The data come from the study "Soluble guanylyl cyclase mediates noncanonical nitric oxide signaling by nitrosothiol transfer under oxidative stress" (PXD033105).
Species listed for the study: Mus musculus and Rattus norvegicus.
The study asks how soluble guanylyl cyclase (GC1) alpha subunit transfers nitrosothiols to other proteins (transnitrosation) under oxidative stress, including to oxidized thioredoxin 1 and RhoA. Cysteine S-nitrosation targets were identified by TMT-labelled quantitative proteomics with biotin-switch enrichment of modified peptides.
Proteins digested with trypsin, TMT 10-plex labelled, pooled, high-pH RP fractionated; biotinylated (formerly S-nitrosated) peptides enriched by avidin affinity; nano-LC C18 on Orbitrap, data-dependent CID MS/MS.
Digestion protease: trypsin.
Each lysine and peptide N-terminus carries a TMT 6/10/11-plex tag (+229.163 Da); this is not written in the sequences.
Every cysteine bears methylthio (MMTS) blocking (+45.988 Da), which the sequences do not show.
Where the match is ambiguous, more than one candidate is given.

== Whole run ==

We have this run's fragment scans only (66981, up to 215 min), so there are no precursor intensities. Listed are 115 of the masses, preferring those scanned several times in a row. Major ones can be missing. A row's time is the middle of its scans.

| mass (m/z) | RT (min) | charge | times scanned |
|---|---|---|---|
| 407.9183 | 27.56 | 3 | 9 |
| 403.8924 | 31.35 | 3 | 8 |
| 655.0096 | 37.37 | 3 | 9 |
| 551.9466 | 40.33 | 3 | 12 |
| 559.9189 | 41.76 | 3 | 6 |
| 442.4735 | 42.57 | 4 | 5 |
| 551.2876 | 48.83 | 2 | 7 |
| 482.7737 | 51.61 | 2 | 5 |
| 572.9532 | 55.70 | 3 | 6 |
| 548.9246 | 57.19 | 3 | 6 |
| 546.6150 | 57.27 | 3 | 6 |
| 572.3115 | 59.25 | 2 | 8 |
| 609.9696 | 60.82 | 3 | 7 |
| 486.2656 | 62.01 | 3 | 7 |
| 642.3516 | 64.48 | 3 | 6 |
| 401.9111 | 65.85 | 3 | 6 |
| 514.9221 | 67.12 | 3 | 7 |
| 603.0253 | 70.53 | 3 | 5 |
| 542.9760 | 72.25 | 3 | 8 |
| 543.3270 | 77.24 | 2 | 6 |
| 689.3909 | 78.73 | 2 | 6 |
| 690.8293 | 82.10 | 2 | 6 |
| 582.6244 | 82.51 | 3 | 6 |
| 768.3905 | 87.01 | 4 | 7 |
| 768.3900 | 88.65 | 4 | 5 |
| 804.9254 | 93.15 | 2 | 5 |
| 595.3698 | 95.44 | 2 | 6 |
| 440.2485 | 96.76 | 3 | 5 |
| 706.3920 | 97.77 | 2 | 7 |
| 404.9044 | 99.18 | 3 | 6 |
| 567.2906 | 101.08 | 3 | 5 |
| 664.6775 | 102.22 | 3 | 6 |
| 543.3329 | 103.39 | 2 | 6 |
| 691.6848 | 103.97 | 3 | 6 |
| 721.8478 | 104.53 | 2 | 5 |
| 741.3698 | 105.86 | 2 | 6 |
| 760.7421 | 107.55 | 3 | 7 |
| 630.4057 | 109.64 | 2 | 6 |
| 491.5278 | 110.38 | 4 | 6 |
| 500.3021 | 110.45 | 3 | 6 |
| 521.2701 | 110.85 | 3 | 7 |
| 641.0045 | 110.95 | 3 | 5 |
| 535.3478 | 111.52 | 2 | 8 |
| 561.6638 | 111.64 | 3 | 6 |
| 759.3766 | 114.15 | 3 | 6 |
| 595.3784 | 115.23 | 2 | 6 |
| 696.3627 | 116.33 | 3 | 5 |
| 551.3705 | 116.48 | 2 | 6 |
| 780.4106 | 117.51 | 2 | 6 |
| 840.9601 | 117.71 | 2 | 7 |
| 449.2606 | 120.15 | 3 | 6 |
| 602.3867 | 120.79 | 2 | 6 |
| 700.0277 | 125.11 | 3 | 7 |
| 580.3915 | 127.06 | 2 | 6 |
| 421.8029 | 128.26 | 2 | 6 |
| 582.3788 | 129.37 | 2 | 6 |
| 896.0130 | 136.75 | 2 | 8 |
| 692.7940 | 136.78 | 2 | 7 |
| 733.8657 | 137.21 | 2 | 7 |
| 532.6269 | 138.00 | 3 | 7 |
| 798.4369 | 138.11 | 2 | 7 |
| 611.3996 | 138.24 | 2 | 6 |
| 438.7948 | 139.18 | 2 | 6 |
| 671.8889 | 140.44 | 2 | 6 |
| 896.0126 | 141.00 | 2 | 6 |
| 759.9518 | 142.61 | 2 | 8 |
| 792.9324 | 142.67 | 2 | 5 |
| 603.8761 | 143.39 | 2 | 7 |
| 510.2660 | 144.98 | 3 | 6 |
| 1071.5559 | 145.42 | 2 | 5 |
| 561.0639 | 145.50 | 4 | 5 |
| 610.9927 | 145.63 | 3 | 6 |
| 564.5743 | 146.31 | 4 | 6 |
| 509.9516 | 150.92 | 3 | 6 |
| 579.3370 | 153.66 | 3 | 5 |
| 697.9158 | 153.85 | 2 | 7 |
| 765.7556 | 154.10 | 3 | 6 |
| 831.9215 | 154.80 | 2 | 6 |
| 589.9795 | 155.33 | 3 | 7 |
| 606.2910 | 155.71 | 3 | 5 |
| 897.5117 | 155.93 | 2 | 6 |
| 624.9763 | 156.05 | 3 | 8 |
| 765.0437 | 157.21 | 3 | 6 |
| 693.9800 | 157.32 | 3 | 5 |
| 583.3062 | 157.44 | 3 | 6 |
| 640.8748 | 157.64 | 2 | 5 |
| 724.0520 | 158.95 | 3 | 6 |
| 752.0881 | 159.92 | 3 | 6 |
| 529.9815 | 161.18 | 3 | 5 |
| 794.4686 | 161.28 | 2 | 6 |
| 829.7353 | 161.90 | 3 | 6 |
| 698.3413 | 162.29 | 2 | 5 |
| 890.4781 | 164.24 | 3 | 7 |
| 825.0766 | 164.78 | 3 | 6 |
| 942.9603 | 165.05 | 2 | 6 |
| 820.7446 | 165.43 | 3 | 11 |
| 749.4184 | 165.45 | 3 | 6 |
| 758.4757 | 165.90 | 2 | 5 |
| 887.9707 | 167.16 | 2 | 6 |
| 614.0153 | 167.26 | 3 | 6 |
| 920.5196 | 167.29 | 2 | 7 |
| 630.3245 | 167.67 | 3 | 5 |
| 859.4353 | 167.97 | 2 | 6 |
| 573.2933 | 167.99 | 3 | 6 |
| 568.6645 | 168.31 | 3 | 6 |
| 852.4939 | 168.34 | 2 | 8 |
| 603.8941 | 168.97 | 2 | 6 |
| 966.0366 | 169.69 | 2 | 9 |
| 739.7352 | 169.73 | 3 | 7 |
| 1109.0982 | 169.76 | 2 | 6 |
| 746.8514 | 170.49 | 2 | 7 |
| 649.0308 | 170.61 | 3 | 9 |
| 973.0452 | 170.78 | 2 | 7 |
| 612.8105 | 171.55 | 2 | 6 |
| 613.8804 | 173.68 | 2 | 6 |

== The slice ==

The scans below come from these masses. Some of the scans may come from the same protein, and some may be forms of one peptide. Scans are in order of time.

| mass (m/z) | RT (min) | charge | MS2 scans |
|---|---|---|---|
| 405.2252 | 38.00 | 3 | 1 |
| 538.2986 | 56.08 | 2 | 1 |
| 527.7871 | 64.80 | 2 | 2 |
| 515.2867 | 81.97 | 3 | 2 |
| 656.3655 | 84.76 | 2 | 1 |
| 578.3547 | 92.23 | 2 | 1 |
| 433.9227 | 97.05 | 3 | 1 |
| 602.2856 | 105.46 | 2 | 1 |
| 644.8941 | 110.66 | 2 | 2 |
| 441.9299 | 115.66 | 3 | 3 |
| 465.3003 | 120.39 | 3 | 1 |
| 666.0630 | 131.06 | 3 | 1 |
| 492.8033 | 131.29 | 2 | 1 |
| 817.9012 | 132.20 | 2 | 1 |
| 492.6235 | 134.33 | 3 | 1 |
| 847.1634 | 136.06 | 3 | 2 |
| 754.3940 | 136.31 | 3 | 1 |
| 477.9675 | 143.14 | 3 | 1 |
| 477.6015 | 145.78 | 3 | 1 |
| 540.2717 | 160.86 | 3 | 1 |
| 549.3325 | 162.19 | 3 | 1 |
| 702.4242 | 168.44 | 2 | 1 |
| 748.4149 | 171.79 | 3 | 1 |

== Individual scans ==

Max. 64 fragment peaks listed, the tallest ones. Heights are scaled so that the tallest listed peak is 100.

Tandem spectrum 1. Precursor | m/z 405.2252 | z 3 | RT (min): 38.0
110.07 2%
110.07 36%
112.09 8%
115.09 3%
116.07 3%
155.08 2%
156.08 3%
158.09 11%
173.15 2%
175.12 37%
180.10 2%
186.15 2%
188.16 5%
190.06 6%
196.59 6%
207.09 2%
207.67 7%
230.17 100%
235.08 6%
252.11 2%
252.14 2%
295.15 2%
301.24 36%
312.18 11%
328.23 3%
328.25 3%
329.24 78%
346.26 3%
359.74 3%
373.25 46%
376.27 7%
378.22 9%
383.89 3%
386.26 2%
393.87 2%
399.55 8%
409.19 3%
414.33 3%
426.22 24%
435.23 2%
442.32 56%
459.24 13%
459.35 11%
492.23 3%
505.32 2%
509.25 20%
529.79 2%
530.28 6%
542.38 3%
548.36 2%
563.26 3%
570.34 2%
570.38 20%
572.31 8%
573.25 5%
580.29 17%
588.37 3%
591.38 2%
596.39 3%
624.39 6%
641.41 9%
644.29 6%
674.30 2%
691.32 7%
Rank 1: VIQAM[+15.9949]NHR
Probability correct: 0.99
Other candidates: n/a
Source protein: DnaJ heat shock protein family (Hsp40) member C13 (Dnajc13, A0A8I6AFJ7, Rattus norvegicus)
Annotation:
ion	m/z
y1	175.12
y2	312.18
y3	426.22
y4	573.25
y5	644.29
b1	329.24
b2	442.32
b3	570.38
b4	641.41
y1-NH3	158.09
y2-NH3	295.15
y3-NH3	409.19
y4-CH4SO	509.25
y5-CH4SO	580.29
b4-NH3	624.39
a1	301.24
a2	414.33
a3	542.38
prec-CH4SO+++	383.89
prec-NH3+++	399.55
int(NH)	252.11
Imm-H	110.07
Imm-R-NH3	112.09
tag ion	230.17

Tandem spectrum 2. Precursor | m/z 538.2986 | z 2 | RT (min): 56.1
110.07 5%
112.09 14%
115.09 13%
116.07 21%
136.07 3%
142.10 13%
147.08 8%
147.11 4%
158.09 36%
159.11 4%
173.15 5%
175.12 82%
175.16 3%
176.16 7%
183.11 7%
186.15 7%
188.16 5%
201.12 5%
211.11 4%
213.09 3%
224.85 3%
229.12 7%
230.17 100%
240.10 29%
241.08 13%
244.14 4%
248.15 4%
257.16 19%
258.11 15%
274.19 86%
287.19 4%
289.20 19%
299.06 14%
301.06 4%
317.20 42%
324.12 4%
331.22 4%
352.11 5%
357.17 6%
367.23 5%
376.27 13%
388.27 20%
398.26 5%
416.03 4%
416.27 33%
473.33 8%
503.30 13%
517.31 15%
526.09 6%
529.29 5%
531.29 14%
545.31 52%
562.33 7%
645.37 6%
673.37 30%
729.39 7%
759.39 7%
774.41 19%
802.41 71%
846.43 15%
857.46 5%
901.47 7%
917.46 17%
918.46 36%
Rank 1: SVEQEVR
Probability correct: 0.99
Other candidates: n/a
Source protein: FAST kinase domain-containing protein 4 (Tbrg4, Q5M9G9, Rattus norvegicus)
Annotation:
ion	m/z
y1	175.12
y2	274.19
y4	531.29
y6	759.39
b1	317.20
b2	416.27
b3	545.31
b4	673.37
b5	802.41
b6	901.47
y1-NH3	158.09
y2-NH3	257.16
b2-H2O	398.26
a1	289.20
a2	388.27
a3	517.31
a4	645.37
a5	774.41
prec-H2O++	529.29
int(VE-CO)	201.12
int(VE-H2O)	211.11
int(VE)	229.12
int(EQ-H2O)	240.10
int(EQ)	258.11
int(VEQ)	357.17
Imm-R-NH3	112.09
tag ion	230.17

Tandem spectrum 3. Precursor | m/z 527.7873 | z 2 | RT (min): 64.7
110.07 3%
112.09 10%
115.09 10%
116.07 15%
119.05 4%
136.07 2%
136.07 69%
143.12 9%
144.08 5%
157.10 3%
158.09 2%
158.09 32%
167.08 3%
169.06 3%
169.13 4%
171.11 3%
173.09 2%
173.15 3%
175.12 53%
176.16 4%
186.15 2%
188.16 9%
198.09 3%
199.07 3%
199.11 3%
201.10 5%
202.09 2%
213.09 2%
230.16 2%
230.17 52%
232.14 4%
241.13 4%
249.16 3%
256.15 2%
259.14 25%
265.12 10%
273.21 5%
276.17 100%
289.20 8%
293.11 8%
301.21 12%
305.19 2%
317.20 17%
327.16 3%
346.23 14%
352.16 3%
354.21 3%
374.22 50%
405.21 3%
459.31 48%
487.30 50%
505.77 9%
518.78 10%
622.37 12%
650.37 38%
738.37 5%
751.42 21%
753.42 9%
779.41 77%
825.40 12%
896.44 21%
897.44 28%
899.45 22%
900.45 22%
Rank 1: SGIYETR
Probability correct: 0.99
Other candidates: n/a
Source protein: AP-2 complex subunit mu (Ap2m1, P84092, Rattus norvegicus)
Annotation:
ion	m/z
y1	175.12
y2	276.17
y3	405.21
y6	738.37
b1	317.20
b2	374.22
b3	487.30
b4	650.37
b5	779.41
y1-NH3	158.09
y2-NH3	259.14
a1	289.20
a2	346.23
a3	459.31
a4	622.37
a5	751.42
prec-H2O++	518.78
int(GI-CO)	143.12
int(GI)	171.11
int(YE-CO)	265.12
int(YE)	293.11
Imm-R-NH3	112.09
Imm-Y	136.07
tag ion	230.17

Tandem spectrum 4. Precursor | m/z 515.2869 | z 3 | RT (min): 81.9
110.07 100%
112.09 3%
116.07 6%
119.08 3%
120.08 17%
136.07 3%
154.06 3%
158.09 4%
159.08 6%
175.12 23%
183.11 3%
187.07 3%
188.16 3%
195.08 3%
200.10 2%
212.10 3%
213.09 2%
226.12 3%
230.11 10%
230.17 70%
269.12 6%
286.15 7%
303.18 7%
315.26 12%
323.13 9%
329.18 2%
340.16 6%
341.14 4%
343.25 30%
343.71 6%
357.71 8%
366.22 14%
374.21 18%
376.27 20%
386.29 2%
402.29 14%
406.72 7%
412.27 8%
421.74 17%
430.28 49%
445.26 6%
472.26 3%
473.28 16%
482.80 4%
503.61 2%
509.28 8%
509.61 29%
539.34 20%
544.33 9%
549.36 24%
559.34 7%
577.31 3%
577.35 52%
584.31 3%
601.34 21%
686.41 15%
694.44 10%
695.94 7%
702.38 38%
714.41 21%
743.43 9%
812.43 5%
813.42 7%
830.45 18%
Rank 1: LSFHQTQVAQR
Probability correct: 0.99
Other candidates: n/a
Source protein: FAST kinase domain-containing protein 4 (Tbrg4, Q5M9G9, Rattus norvegicus)
Annotation:
ion	m/z
y1	175.12
y2	303.18
y3	374.21
y4	473.28
y5	601.34
y6	702.38
y7	830.45
b1	343.25
b2	430.28
b3	577.35
b4	714.41
b4++	357.71
b5++	421.74
b6++	472.26
y1-NH3	158.09
y2-NH3	286.15
y5-NH3	584.31
y7-H2O	812.43
y7-NH3	813.42
y7-H2O++	406.72
b2-H2O	412.27
b3-H2O	559.34
b8-NH3++	577.31
a1	315.26
a2	402.29
a3	549.36
a4	686.41
prec-H2O+++	509.28
prec-NH3+++	509.61
int(AQ)	200.10
int(QT-H2O)	212.10
int(QT)	230.11
int(TQV)	329.18
Imm-H	110.07
Imm-R-NH3	112.09
Imm-F	120.08
tag ion	230.17

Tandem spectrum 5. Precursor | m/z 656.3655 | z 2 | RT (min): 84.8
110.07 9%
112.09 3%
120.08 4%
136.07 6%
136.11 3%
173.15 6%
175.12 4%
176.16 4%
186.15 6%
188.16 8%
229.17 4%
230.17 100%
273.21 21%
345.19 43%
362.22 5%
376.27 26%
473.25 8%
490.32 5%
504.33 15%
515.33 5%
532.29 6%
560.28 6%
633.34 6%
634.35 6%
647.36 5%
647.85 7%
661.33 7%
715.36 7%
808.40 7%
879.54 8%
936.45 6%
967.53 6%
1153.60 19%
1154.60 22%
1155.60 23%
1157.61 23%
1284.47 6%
Rank 1: DQSTFQK
Probability correct: 0.99
Other candidates: n/a
Source protein: FAST kinase domain-containing protein 4 (Tbrg4, Q5M9G9, Rattus norvegicus)
Annotation:
ion	m/z
y1	376.27
y2	504.33
y6	967.53
b1	345.19
b2	473.25
b3	560.28
b4	661.33
b5	808.40
b6	936.45
a3	532.29
prec-H2O++	647.36
prec-NH3++	647.85
Imm-F	120.08
tag ion	230.17

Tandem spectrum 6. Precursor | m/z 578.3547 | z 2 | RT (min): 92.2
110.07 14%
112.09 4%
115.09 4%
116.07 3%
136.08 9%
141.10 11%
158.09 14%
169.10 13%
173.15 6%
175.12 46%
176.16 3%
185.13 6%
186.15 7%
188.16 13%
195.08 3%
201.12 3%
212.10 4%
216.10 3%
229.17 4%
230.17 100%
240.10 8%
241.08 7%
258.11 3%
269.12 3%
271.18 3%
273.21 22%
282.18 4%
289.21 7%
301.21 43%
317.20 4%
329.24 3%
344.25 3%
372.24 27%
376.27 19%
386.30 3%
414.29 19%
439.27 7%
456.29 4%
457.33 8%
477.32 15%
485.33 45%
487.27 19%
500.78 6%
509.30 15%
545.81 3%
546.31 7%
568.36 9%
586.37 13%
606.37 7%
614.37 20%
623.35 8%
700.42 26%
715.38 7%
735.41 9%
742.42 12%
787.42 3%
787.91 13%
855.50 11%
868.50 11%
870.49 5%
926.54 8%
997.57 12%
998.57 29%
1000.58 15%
Rank 1: ALATNPALR
Probability correct: 0.99
Other candidates: n/a
Source protein: E3 ubiquitin-protein ligase UBR4 (Ubr4, Q2TL32, Rattus norvegicus)
Annotation:
ion	m/z
y1	175.12
y4	456.29
y7	742.42
y8	855.50
b1	301.21
b2	414.29
b3	485.33
b4	586.37
b5	700.42
b7	868.50
y1-NH3	158.09
y2-NH3	271.18
y4-NH3	439.27
b4-H2O	568.36
a1	273.21
a2	386.30
a3	457.33
int(PAL)	282.18
Imm-R-NH3	112.09
tag ion	230.17

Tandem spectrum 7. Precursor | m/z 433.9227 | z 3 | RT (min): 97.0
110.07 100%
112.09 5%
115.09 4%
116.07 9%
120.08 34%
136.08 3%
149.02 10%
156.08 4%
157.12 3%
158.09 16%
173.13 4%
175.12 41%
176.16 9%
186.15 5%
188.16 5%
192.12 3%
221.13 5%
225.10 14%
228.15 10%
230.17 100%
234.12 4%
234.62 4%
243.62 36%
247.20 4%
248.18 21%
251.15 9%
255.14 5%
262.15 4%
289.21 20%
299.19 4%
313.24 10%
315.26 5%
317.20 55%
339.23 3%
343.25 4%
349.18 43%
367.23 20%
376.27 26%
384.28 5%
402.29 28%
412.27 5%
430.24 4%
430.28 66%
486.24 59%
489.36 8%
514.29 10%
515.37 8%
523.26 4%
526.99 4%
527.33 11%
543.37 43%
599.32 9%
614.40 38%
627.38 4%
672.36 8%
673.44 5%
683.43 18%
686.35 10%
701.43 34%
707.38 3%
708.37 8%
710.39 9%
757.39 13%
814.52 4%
Rank 1: SLLASLHSSR
Probability correct: 0.99
Other candidates: n/a
Source protein: E3 ubiquitin-protein ligase UBR4 (Ubr4, Q2TL32, Rattus norvegicus)
Annotation:
ion	m/z
y1	175.12
y2	262.15
y3	349.18
y4	486.24
y4++	243.62
y5	599.32
y6	686.35
y7	757.39
b1	317.20
b2	430.28
b3	543.37
b4	614.40
b5	701.43
b6	814.52
y1-NH3	158.09
y4-H2O++	234.62
b2-H2O	412.27
b5-H2O	683.43
a1	289.21
a2	402.29
a3	515.37
a5	673.44
int(HS)	225.10
int(LH)	251.15
Imm-H	110.07
Imm-R-NH3	112.09
tag ion	230.17

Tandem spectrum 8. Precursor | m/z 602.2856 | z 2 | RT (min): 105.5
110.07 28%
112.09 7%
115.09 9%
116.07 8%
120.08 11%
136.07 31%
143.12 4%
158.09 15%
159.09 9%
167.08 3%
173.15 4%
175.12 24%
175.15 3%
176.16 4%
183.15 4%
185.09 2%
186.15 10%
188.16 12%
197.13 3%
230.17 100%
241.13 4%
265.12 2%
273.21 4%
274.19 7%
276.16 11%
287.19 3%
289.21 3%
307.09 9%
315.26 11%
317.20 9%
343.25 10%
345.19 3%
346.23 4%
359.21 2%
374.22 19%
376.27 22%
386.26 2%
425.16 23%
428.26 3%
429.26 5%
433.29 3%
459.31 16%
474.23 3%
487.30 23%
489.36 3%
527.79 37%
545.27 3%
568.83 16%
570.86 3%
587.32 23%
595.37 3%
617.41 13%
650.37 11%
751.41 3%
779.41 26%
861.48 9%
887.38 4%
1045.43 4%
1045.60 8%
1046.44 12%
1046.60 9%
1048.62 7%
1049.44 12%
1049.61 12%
Compared with scan 3, the neutral mass is about 149.00 Da heavier. Shared peaks include scan 3's b1, b2, b3, b4 and b5. Moved by the same mass: that scan's y2 to 425.16 (y3 here).
Rank 1: SGIYETRC
Probability correct: 0.95
Other candidates: n/a
Source protein: AP-2 complex subunit mu (Ap2m1, P84092, Rattus norvegicus)
Annotation:
ion	m/z
y3	425.16
b1	317.20
b2	374.22
b3	487.30
b4	650.37
b5	779.41
y2-NH3	307.09
a1	289.21
a2	346.23
a3	459.31
a5	751.41
Imm-R-NH3	112.09
Imm-Y	136.07
tag ion	230.17

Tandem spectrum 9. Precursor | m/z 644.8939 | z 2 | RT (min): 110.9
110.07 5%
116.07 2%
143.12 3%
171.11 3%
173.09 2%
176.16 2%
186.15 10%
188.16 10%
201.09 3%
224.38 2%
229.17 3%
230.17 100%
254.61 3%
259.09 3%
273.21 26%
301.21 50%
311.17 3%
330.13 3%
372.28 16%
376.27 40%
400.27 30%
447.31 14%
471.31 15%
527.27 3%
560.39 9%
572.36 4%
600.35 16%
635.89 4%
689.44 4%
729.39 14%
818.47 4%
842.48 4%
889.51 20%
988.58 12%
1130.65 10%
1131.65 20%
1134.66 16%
Rank 1: AVAEELAK
Probability correct: 0.99
Other candidates: n/a
Source protein: FAST kinase domain-containing protein 4 (Tbrg4, Q5M9G9, Rattus norvegicus)
Annotation:
ion	m/z
y1	376.27
y2	447.31
y3	560.39
y4	689.44
y5	818.47
y6	889.51
y7	988.58
b1	301.21
b2	400.27
b3	471.31
b4	600.35
b5	729.39
b6	842.48
a1	273.21
a2	372.28
a4	572.36
prec-H2O++	635.89
int(VA-CO)	143.12
int(VA)	171.11
int(AE-CO)	173.09
int(AE)	201.09
int(EE)	259.09
int(AEE)	330.13
tag ion	230.17

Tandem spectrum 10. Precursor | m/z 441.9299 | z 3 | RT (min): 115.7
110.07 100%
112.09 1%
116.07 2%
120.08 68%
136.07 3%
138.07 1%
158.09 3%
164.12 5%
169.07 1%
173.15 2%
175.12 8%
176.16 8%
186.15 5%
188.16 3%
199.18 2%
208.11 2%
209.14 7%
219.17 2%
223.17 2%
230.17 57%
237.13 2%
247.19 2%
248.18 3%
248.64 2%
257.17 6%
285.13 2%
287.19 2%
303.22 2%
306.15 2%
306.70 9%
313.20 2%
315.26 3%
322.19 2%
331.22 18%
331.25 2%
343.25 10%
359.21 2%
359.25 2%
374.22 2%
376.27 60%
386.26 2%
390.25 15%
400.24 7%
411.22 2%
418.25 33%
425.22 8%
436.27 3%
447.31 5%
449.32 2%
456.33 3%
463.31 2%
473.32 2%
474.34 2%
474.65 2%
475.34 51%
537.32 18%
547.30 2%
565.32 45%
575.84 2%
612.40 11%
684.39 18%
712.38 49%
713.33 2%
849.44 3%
Rank 1: TSFFHVK
Probability correct: 0.99
Other candidates: n/a
Source protein: AP-2 complex subunit mu (Ap2m1, P84092, Rattus norvegicus)
Annotation:
ion	m/z
y1	376.27
y2	475.34
y3	612.40
y3++	306.70
b1	331.22
b2	418.25
b3	565.32
b4	712.38
b5	849.44
b5++	425.22
y1-NH3	359.25
b2-H2O	400.24
b3-H2O	547.30
a1	303.22
a2	390.25
a3	537.32
a4	684.39
int(HV-CO)	209.14
int(HV)	237.13
int(FH)	285.13
Imm-H	110.07
Imm-F	120.08
tag ion	230.17

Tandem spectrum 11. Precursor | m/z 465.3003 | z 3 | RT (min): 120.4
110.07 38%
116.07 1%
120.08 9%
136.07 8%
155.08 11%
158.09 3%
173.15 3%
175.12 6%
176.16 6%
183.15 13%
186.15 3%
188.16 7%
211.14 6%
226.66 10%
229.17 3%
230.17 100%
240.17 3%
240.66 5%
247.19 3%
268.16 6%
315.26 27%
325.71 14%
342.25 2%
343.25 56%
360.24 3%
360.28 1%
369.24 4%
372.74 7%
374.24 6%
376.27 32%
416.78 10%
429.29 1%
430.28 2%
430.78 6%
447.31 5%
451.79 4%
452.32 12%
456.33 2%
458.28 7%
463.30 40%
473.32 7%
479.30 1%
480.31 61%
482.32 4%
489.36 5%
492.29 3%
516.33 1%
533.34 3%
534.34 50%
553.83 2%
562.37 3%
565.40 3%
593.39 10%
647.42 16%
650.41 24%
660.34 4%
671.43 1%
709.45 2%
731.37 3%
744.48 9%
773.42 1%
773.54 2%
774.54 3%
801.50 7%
Rank 1: LHIGPLASK
Probability correct: 0.99
Other candidates: n/a
Source protein: Transmembrane protein 106A (Tmem106a, Q5BK83, Rattus norvegicus)
Annotation:
ion	m/z
y1	376.27
y2	463.30
y3	534.34
y4	647.42
y5	744.48
y5++	372.74
y6	801.50
b1	343.25
b2	480.31
b2++	240.66
b3	593.39
b4	650.41
b4++	325.71
b5++	374.24
b6++	430.78
y3-H2O	516.33
a1	315.26
a2	452.32
a3	565.40
int(GP)	155.08
int(PL-CO)	183.15
int(PL)	211.14
int(IGP)	268.16
Imm-H	110.07
tag ion	230.17

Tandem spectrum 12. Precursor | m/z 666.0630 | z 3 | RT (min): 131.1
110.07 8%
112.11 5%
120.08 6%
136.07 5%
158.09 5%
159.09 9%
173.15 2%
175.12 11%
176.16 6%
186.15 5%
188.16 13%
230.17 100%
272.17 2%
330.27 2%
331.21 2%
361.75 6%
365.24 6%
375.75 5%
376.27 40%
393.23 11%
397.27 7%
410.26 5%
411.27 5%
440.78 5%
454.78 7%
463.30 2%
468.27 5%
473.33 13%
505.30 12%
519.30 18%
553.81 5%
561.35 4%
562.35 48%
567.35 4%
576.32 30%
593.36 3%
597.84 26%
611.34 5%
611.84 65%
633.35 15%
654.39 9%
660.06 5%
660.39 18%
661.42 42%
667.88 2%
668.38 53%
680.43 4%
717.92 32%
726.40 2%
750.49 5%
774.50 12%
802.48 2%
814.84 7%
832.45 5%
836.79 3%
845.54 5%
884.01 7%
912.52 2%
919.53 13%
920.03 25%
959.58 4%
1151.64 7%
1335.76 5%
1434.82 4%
Rank 1: YKASENAIVWK
Probability correct: 0.99
Other candidates: n/a
Source protein: AP-2 complex subunit mu (Ap2m1, P84092, Rattus norvegicus)
Annotation:
ion	m/z
y1	376.27
y2	562.35
y3	661.42
y3++	331.21
y4	774.50
y5	845.54
y6	959.58
y10++	802.48
b1	393.23
b2	750.49
b2++	375.75
b3++	411.27
b4++	454.78
b5++	519.30
b6	1151.64
b6++	576.32
b7++	611.84
b8	1335.76
b8++	668.38
b9	1434.82
b9++	717.92
a1	365.24
prec-H2O+++	660.06
prec-NH3+++	660.39
Imm-Y	136.07
Imm-W	159.09
tag ion	230.17

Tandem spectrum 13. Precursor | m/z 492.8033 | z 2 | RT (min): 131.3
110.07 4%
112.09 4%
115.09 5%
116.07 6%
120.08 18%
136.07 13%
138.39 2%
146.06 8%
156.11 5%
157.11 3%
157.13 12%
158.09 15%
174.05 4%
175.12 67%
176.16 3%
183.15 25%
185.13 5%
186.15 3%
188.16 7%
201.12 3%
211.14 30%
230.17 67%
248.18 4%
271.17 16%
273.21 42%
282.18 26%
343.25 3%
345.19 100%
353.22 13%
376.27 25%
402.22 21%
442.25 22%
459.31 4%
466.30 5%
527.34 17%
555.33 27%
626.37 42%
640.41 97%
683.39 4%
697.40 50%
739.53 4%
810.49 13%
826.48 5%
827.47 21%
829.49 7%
Rank 1: DPLAALR
Probability correct: 0.75
Other candidates: anything else 0.25
Source protein: E3 ubiquitin-protein ligase UBR4 (Ubr4, Q2TL32, Rattus norvegicus), if the peptide is right
Annotation:
ion	m/z
y1	175.12
y6	640.41
b1	345.19
b2	442.25
b3	555.33
b4	626.37
b5	697.40
b6	810.49
y1-H2O	157.11
y1-NH3	158.09
y2-NH3	271.17
a3	527.34
int(LA-CO)	157.13
int(PL-CO)	183.15
int(LA)	185.13
int(PL)	211.14
int(PLA)	282.18
int(PLAA)	353.22
int(PLAAL)	466.30
Imm-R-NH3	112.09
tag ion	230.17

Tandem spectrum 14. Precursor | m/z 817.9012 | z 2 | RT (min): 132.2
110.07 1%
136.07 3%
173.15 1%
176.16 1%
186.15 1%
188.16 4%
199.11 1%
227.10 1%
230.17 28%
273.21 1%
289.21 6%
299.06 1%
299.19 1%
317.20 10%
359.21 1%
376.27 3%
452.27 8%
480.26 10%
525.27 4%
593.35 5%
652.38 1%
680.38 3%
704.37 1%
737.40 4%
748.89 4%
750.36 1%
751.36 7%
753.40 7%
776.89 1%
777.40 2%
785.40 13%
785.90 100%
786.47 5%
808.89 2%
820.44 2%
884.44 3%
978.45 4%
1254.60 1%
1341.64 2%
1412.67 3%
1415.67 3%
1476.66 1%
Rank 1: SYLSGM[+15.9949]PECK
Probability correct: 0.99
Other candidates: n/a
Source protein: AP-2 complex subunit mu (Ap2m1, P84092, Rattus norvegicus)
Annotation:
ion	m/z
y1	376.27
y2	525.27
y4	751.36
b1	317.20
b2	480.26
b3	593.35
b4	680.38
b5	737.40
b6	884.44
y7-CH4SO	978.45
y9-CH4SO	1254.60
b6-CH4SO	820.44
a1	289.21
a2	452.27
a4	652.38
prec-CH4SO++	785.90
prec-H2O++	808.89
Imm-Y	136.07
tag ion	230.17

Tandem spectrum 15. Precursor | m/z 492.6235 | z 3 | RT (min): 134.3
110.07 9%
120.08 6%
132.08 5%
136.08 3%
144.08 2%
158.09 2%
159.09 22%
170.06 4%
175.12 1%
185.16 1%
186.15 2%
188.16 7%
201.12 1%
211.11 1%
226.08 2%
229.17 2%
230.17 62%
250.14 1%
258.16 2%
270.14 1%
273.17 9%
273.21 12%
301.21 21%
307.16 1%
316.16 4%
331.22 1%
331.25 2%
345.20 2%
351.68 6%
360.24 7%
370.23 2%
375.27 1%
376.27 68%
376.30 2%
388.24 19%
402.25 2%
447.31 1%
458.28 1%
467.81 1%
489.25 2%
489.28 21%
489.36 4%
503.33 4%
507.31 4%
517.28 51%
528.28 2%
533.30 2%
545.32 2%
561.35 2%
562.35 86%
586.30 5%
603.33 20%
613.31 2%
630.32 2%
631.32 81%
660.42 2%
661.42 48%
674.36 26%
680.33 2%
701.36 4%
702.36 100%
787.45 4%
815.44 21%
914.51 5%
Relative to scan 12, this peptide measures about 520.32 Da lighter. Shared peaks include that scan's y1, y2, y3 and y3++. Moved by the same mass: that scan's b6 to 631.32 (b4 here), b8 to 815.44 (b6 here), b9 to 914.51 (b7 here).
Rank 1: ASENAIVWK
Probability correct: 0.99
Other candidates: n/a
Source protein: AP-2 complex subunit mu (Ap2m1, P84092, Rattus norvegicus)
Annotation:
ion	m/z
y1	376.27
y2	562.35
y3	661.42
y3++	331.22
b1	301.21
b2	388.24
b3	517.28
b4	631.32
b5	702.36
b6	815.44
b7	914.51
y2-NH3	545.32
y2-NH3++	273.17
b2-H2O	370.23
b4-H2O	613.31
a1	273.21
a2	360.24
a3	489.28
a4	603.33
a5	674.36
a6	787.45
Imm-W	159.09
tag ion	230.17

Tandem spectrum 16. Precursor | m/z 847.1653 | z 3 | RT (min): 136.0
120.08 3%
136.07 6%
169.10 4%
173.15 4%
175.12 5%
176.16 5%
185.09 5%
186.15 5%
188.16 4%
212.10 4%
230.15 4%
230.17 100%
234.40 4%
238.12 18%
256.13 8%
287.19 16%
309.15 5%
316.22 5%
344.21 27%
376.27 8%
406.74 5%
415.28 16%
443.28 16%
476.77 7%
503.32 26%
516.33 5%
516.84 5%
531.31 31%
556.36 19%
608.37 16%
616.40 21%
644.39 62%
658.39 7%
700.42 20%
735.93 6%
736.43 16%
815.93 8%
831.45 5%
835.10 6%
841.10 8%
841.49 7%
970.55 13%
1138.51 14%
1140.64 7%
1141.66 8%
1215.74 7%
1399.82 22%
Rank 1: GPFLPASAVAPSPSPSNKK
Probability correct: 0.99
Other candidates: n/a
Source protein: FAST kinase domain-containing protein 4 (Tbrg4, Q5M9G9, Rattus norvegicus)
Annotation:
ion	m/z
y1	376.27
y5++	516.33
y7	1215.74
y7++	608.37
y9	1399.82
y9++	700.42
y10++	735.93
b1	287.19
b3	531.31
b4	644.39
b8	970.55
b10	1140.64
a3	503.32
a4	616.40
prec-NH3+++	841.49
int(PAS-H2O)	238.12
int(PAS)	256.13
Imm-F	120.08
tag ion	230.17
y5++ M+1	516.84
b10 M+1	1141.66

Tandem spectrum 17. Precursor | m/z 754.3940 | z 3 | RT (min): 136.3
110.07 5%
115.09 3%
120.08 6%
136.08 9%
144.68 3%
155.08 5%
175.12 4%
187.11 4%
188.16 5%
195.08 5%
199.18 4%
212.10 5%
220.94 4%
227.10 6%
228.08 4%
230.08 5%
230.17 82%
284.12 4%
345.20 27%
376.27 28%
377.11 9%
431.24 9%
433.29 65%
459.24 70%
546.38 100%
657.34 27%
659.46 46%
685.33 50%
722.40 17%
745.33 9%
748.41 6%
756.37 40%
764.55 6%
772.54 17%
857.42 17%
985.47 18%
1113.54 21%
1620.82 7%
Rank 1: DNPEATQQM[+15.9949]NDLIIGK
Probability correct: 0.99
Other candidates: n/a
Source protein: E3 ubiquitin-protein ligase UBR4 (Ubr4, Q2TL32, Rattus norvegicus)
Annotation:
ion	m/z
y1	376.27
y2	433.29
y3	546.38
y4	659.46
y5	772.54
b1	345.20
b2	459.24
b4	685.33
b5	756.37
b6	857.42
b7	985.47
b8	1113.54
a2	431.24
a4	657.34
int(NP)	212.10
int(PE)	227.10
int(ND)	230.08
int(M[+15.9949]ND)	377.11
tag ion	230.17

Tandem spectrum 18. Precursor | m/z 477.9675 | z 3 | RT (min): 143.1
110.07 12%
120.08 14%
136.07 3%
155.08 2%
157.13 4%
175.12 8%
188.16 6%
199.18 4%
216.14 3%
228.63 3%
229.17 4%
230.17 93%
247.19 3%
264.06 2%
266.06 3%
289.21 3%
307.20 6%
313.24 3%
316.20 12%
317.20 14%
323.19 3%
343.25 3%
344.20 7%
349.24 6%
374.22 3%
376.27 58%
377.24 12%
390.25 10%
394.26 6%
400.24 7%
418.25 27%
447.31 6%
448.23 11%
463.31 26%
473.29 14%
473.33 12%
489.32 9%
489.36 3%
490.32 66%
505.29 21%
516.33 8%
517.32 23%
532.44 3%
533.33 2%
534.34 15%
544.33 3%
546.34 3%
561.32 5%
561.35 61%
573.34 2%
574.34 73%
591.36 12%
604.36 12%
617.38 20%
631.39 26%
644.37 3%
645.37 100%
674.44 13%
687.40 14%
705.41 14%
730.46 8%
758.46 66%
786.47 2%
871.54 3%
Rank 1: STVGALLANK
Probability correct: 0.99
Other candidates: n/a
Source protein: Probable gluconokinase (Idnk, Q32PY9, Rattus norvegicus)
Annotation:
ion	m/z
y1	376.27
y2	490.32
y3	561.35
y4	674.44
y5++	394.26
b1	317.20
b2	418.25
b3	517.32
b4	574.34
b5	645.37
b6	758.46
b7	871.54
y2-NH3	473.29
y3-NH3	544.33
b2-H2O	400.24
a1	289.21
a2	390.25
a3	489.32
a4	546.34
a5	617.38
a6	730.46
tag ion	230.17

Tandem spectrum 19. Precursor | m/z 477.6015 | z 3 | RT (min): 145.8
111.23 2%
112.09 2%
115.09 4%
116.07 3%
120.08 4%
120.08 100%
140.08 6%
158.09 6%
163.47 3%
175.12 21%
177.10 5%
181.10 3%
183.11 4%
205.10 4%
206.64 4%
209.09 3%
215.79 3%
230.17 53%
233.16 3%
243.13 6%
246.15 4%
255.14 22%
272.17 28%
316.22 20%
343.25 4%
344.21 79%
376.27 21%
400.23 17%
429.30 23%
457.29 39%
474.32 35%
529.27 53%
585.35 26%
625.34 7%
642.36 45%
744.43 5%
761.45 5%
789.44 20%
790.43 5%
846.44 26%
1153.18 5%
Rank 1: NLQGFLEQPR
Probability correct: 0.99
Other candidates: n/a
Source protein: E3 ubiquitin-protein ligase UBR4 (Ubr4, Q2TL32, Rattus norvegicus)
Annotation:
ion	m/z
y1	175.12
y2	272.17
y3	400.23
y4	529.27
y7	846.44
b1	344.21
b2	457.29
b3	585.35
b5	789.44
y1-NH3	158.09
y2-NH3	255.14
b4-NH3	625.34
a1	316.22
a2	429.30
a5	761.45
int(GF-CO)	177.10
int(GF)	205.10
int(LE)	243.13
Imm-R-NH3	112.09
Imm-F	120.08
tag ion	230.17

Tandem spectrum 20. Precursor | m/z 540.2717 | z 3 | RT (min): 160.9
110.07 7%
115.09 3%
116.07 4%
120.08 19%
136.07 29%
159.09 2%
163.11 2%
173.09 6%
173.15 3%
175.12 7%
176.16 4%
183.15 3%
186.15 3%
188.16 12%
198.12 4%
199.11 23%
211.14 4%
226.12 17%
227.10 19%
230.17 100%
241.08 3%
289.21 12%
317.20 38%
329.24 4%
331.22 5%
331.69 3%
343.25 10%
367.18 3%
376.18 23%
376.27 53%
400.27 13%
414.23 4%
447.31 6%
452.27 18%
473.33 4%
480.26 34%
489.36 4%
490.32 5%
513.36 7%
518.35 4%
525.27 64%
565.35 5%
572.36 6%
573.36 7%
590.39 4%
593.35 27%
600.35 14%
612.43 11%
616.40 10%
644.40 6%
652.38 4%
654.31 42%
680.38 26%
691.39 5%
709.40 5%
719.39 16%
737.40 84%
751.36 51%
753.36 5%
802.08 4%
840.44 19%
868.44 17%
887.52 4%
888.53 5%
Against scan 14, the neutral mass is about 15.99 Da lighter. Recurring here: scan 14's b1, b2, b3, b4, b5, y1, y2 and y4. Shifted by that mass: scan 14's b6 to 868.44.
Rank 1: SYLSGMPECK
Probability correct: 0.99
Other candidates: n/a
Source protein: AP-2 complex subunit mu (Ap2m1, P84092, Rattus norvegicus)
Annotation:
ion	m/z
y1	376.27
y2	525.27
y3	654.31
y4	751.36
y4++	376.18
b1	317.20
b2	480.26
b3	593.35
b4	680.38
b5	737.40
b6	868.44
y4-H2O++	367.18
b5-H2O	719.39
a1	289.21
a2	452.27
a3	565.35
a4	652.38
a5	709.40
a6	840.44
int(PE-CO)	199.11
int(PE)	227.10
Imm-Y	136.07
tag ion	230.17

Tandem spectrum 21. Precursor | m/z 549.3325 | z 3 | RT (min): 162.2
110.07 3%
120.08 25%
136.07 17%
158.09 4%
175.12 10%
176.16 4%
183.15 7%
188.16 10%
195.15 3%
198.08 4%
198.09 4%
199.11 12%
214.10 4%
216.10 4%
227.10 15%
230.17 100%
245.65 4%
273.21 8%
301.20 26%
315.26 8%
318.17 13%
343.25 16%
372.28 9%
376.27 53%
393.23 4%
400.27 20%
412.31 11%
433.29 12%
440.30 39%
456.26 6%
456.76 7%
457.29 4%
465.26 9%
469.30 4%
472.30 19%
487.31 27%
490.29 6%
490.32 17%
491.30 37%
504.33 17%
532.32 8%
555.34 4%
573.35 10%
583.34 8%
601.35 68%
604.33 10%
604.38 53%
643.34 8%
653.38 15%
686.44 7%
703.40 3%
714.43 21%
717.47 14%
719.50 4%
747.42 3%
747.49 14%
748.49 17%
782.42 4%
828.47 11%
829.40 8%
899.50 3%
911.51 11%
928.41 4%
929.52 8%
Rank 1: AVSNINTLLDK
Probability correct: 0.99
Other candidates: n/a
Source protein: E3 ubiquitin-protein ligase UBR4 (Ubr4, Q2TL32, Rattus norvegicus)
Annotation:
ion	m/z
y1	376.27
y2	491.30
y3	604.38
y4	717.47
b1	301.20
b2	400.27
b3	487.31
b4	601.35
b5	714.43
b6	828.47
b7	929.52
b3-H2O	469.30
b4-H2O	583.34
b7-H2O	911.51
a1	273.21
a2	372.28
a4	573.35
a5	686.44
int(NT-H2O)	198.09
int(NT)	216.10
tag ion	230.17

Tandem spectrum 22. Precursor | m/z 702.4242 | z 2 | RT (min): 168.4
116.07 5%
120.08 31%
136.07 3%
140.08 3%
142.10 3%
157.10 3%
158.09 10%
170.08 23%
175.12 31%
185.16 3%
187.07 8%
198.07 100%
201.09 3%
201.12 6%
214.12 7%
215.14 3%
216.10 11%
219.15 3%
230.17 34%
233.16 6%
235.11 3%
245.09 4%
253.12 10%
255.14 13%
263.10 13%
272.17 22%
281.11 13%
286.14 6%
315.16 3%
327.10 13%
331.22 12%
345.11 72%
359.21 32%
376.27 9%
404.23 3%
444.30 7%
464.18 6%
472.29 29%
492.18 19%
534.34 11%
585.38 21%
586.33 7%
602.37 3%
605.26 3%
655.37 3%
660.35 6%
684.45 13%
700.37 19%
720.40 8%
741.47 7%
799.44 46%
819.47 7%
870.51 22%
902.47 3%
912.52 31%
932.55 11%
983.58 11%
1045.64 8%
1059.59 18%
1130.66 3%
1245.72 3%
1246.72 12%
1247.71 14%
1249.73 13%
Rank 1: ELIVGEIFVR
Probability correct: 0.99
Other candidates: n/a
Source protein: DnaJ heat shock protein family (Hsp40) member C13 (Dnajc13, A0A8I6AFJ7, Rattus norvegicus)
Annotation:
ion	m/z
y1	175.12
y4	534.34
y6	720.40
y7	819.47
y8	932.55
y9	1045.64
b1	359.21
b2	472.29
b3	585.38
b4	684.45
b5	741.47
b6	870.51
b7	983.58
b8	1130.66
y1-NH3	158.09
y3-NH3	404.23
a1	331.22
a2	444.30
int(VGE)	286.14
Imm-F	120.08
tag ion	230.17

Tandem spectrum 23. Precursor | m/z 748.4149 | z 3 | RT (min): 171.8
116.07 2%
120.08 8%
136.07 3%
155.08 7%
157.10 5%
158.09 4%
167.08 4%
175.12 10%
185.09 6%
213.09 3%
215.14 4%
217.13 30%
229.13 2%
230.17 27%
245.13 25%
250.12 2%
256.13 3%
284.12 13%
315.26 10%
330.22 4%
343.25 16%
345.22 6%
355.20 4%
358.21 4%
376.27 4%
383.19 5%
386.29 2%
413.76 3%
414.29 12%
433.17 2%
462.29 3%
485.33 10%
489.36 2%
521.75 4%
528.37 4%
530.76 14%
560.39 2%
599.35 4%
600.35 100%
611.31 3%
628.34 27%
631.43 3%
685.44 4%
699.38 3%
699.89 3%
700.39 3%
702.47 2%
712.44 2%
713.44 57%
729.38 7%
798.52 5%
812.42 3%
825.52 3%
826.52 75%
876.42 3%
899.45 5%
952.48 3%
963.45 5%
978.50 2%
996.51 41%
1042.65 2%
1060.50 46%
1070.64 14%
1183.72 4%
Rank 1: LAADLLPFIPSM[+15.9949]TPGEVAR
Probability correct: 0.99
Other candidates: n/a
Source protein: FAST kinase domain-containing protein 4 (Tbrg4, Q5M9G9, Rattus norvegicus)
Annotation:
ion	m/z
y1	175.12
y3	345.22
y6	628.34
y7	729.38
y8	876.42
y9	963.45
y10	1060.50
y10++	530.76
b1	343.25
b2	414.29
b3	485.33
b4	600.35
b5	713.44
b6	826.52
b8	1070.64
b9	1183.72
y1-NH3	158.09
y2-NH3	229.13
y6-NH3	611.31
y8-CH4SO	812.42
y9-CH4SO	899.45
y10-CH4SO	996.51
y10-H2O++	521.75
a1	315.26
a2	386.29
a5	685.44
a6	798.52
a8	1042.65
int(PG)	155.08
int(PS-CO)	157.10
int(PS-H2O)	167.08
int(PS)	185.09
int(PF-CO)	217.13
int(PF)	245.13
int(TPG)	256.13
int(PGE)	284.12
int(LPF)	358.21
int(PGEV)	383.19
int(PSM[+15.9949]T)	433.17
Imm-F	120.08
tag ion	230.17

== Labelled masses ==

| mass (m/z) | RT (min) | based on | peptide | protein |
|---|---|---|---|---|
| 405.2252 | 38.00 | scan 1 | VIQAM[+15.9949]NHR | Dnajc13 |
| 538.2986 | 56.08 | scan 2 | SVEQEVR | Tbrg4 |
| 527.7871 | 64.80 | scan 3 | SGIYETR | Ap2m1 |
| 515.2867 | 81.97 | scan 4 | LSFHQTQVAQR | Tbrg4 |
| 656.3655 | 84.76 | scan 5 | DQSTFQK | Tbrg4 |
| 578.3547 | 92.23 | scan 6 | ALATNPALR | Ubr4 |
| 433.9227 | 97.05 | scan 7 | SLLASLHSSR | Ubr4 |
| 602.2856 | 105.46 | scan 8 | SGIYETRC | Ap2m1 |
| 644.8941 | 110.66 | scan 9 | AVAEELAK | Tbrg4 |
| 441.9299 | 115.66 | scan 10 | TSFFHVK | Ap2m1 |
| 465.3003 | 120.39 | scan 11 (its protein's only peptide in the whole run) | LHIGPLASK | Tmem106a (rests on one peptide) |
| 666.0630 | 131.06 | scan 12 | YKASENAIVWK | Ap2m1 |
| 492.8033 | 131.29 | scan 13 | DPLAALR (uncertain) | Ubr4, if the peptide is right |
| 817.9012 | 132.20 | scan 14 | SYLSGM[+15.9949]PECK | Ap2m1 |
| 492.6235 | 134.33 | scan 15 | ASENAIVWK | Ap2m1 |
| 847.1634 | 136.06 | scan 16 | GPFLPASAVAPSPSPSNKK | Tbrg4 |
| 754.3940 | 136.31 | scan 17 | DNPEATQQM[+15.9949]NDLIIGK | Ubr4 |
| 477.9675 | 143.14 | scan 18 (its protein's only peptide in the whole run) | STVGALLANK | Idnk (rests on one peptide) |
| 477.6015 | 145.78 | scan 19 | NLQGFLEQPR | Ubr4 |
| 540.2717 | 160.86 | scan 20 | SYLSGMPECK | Ap2m1 |
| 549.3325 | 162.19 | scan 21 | AVSNINTLLDK | Ubr4 |
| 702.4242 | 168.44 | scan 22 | ELIVGEIFVR | Dnajc13 |
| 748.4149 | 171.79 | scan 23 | LAADLLPFIPSM[+15.9949]TPGEVAR | Tbrg4 |

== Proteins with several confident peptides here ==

- Scans 1 and 22: 2 peptides of DnaJ heat shock protein family (Hsp40) member C13 (Dnajc13, A0A8I6AFJ7, Rattus norvegicus). These scans cover residues 1693-1702 and 2062-2069 of its 2251 residues.
- Scans 2, 4, 5, 9, 16 and 23: 6 peptides of FAST kinase domain-containing protein 4 (Tbrg4, Q5M9G9, Rattus norvegicus). These scans cover residues 165-171, 303-332, 445-451, 468-486 and 622-629 of its 629 residues.
- Scans 3, 8, 10, 12, 14, 15 and 20: 6 peptides of AP-2 complex subunit mu (Ap2m1, P84092, Rattus norvegicus). These scans cover residues 53-59, 204-213, 344-354 and 428-435 of its 435 residues.
- Scans 6, 7, 17, 19 and 21: 5 peptides of E3 ubiquitin-protein ligase UBR4 (Ubr4, Q2TL32, Rattus norvegicus). These scans cover residues 2527-2536, 3746-3756, 3900-3908, 3946-3961 and 5024-5033 of its 5194 residues. Scan 13 may belong here too.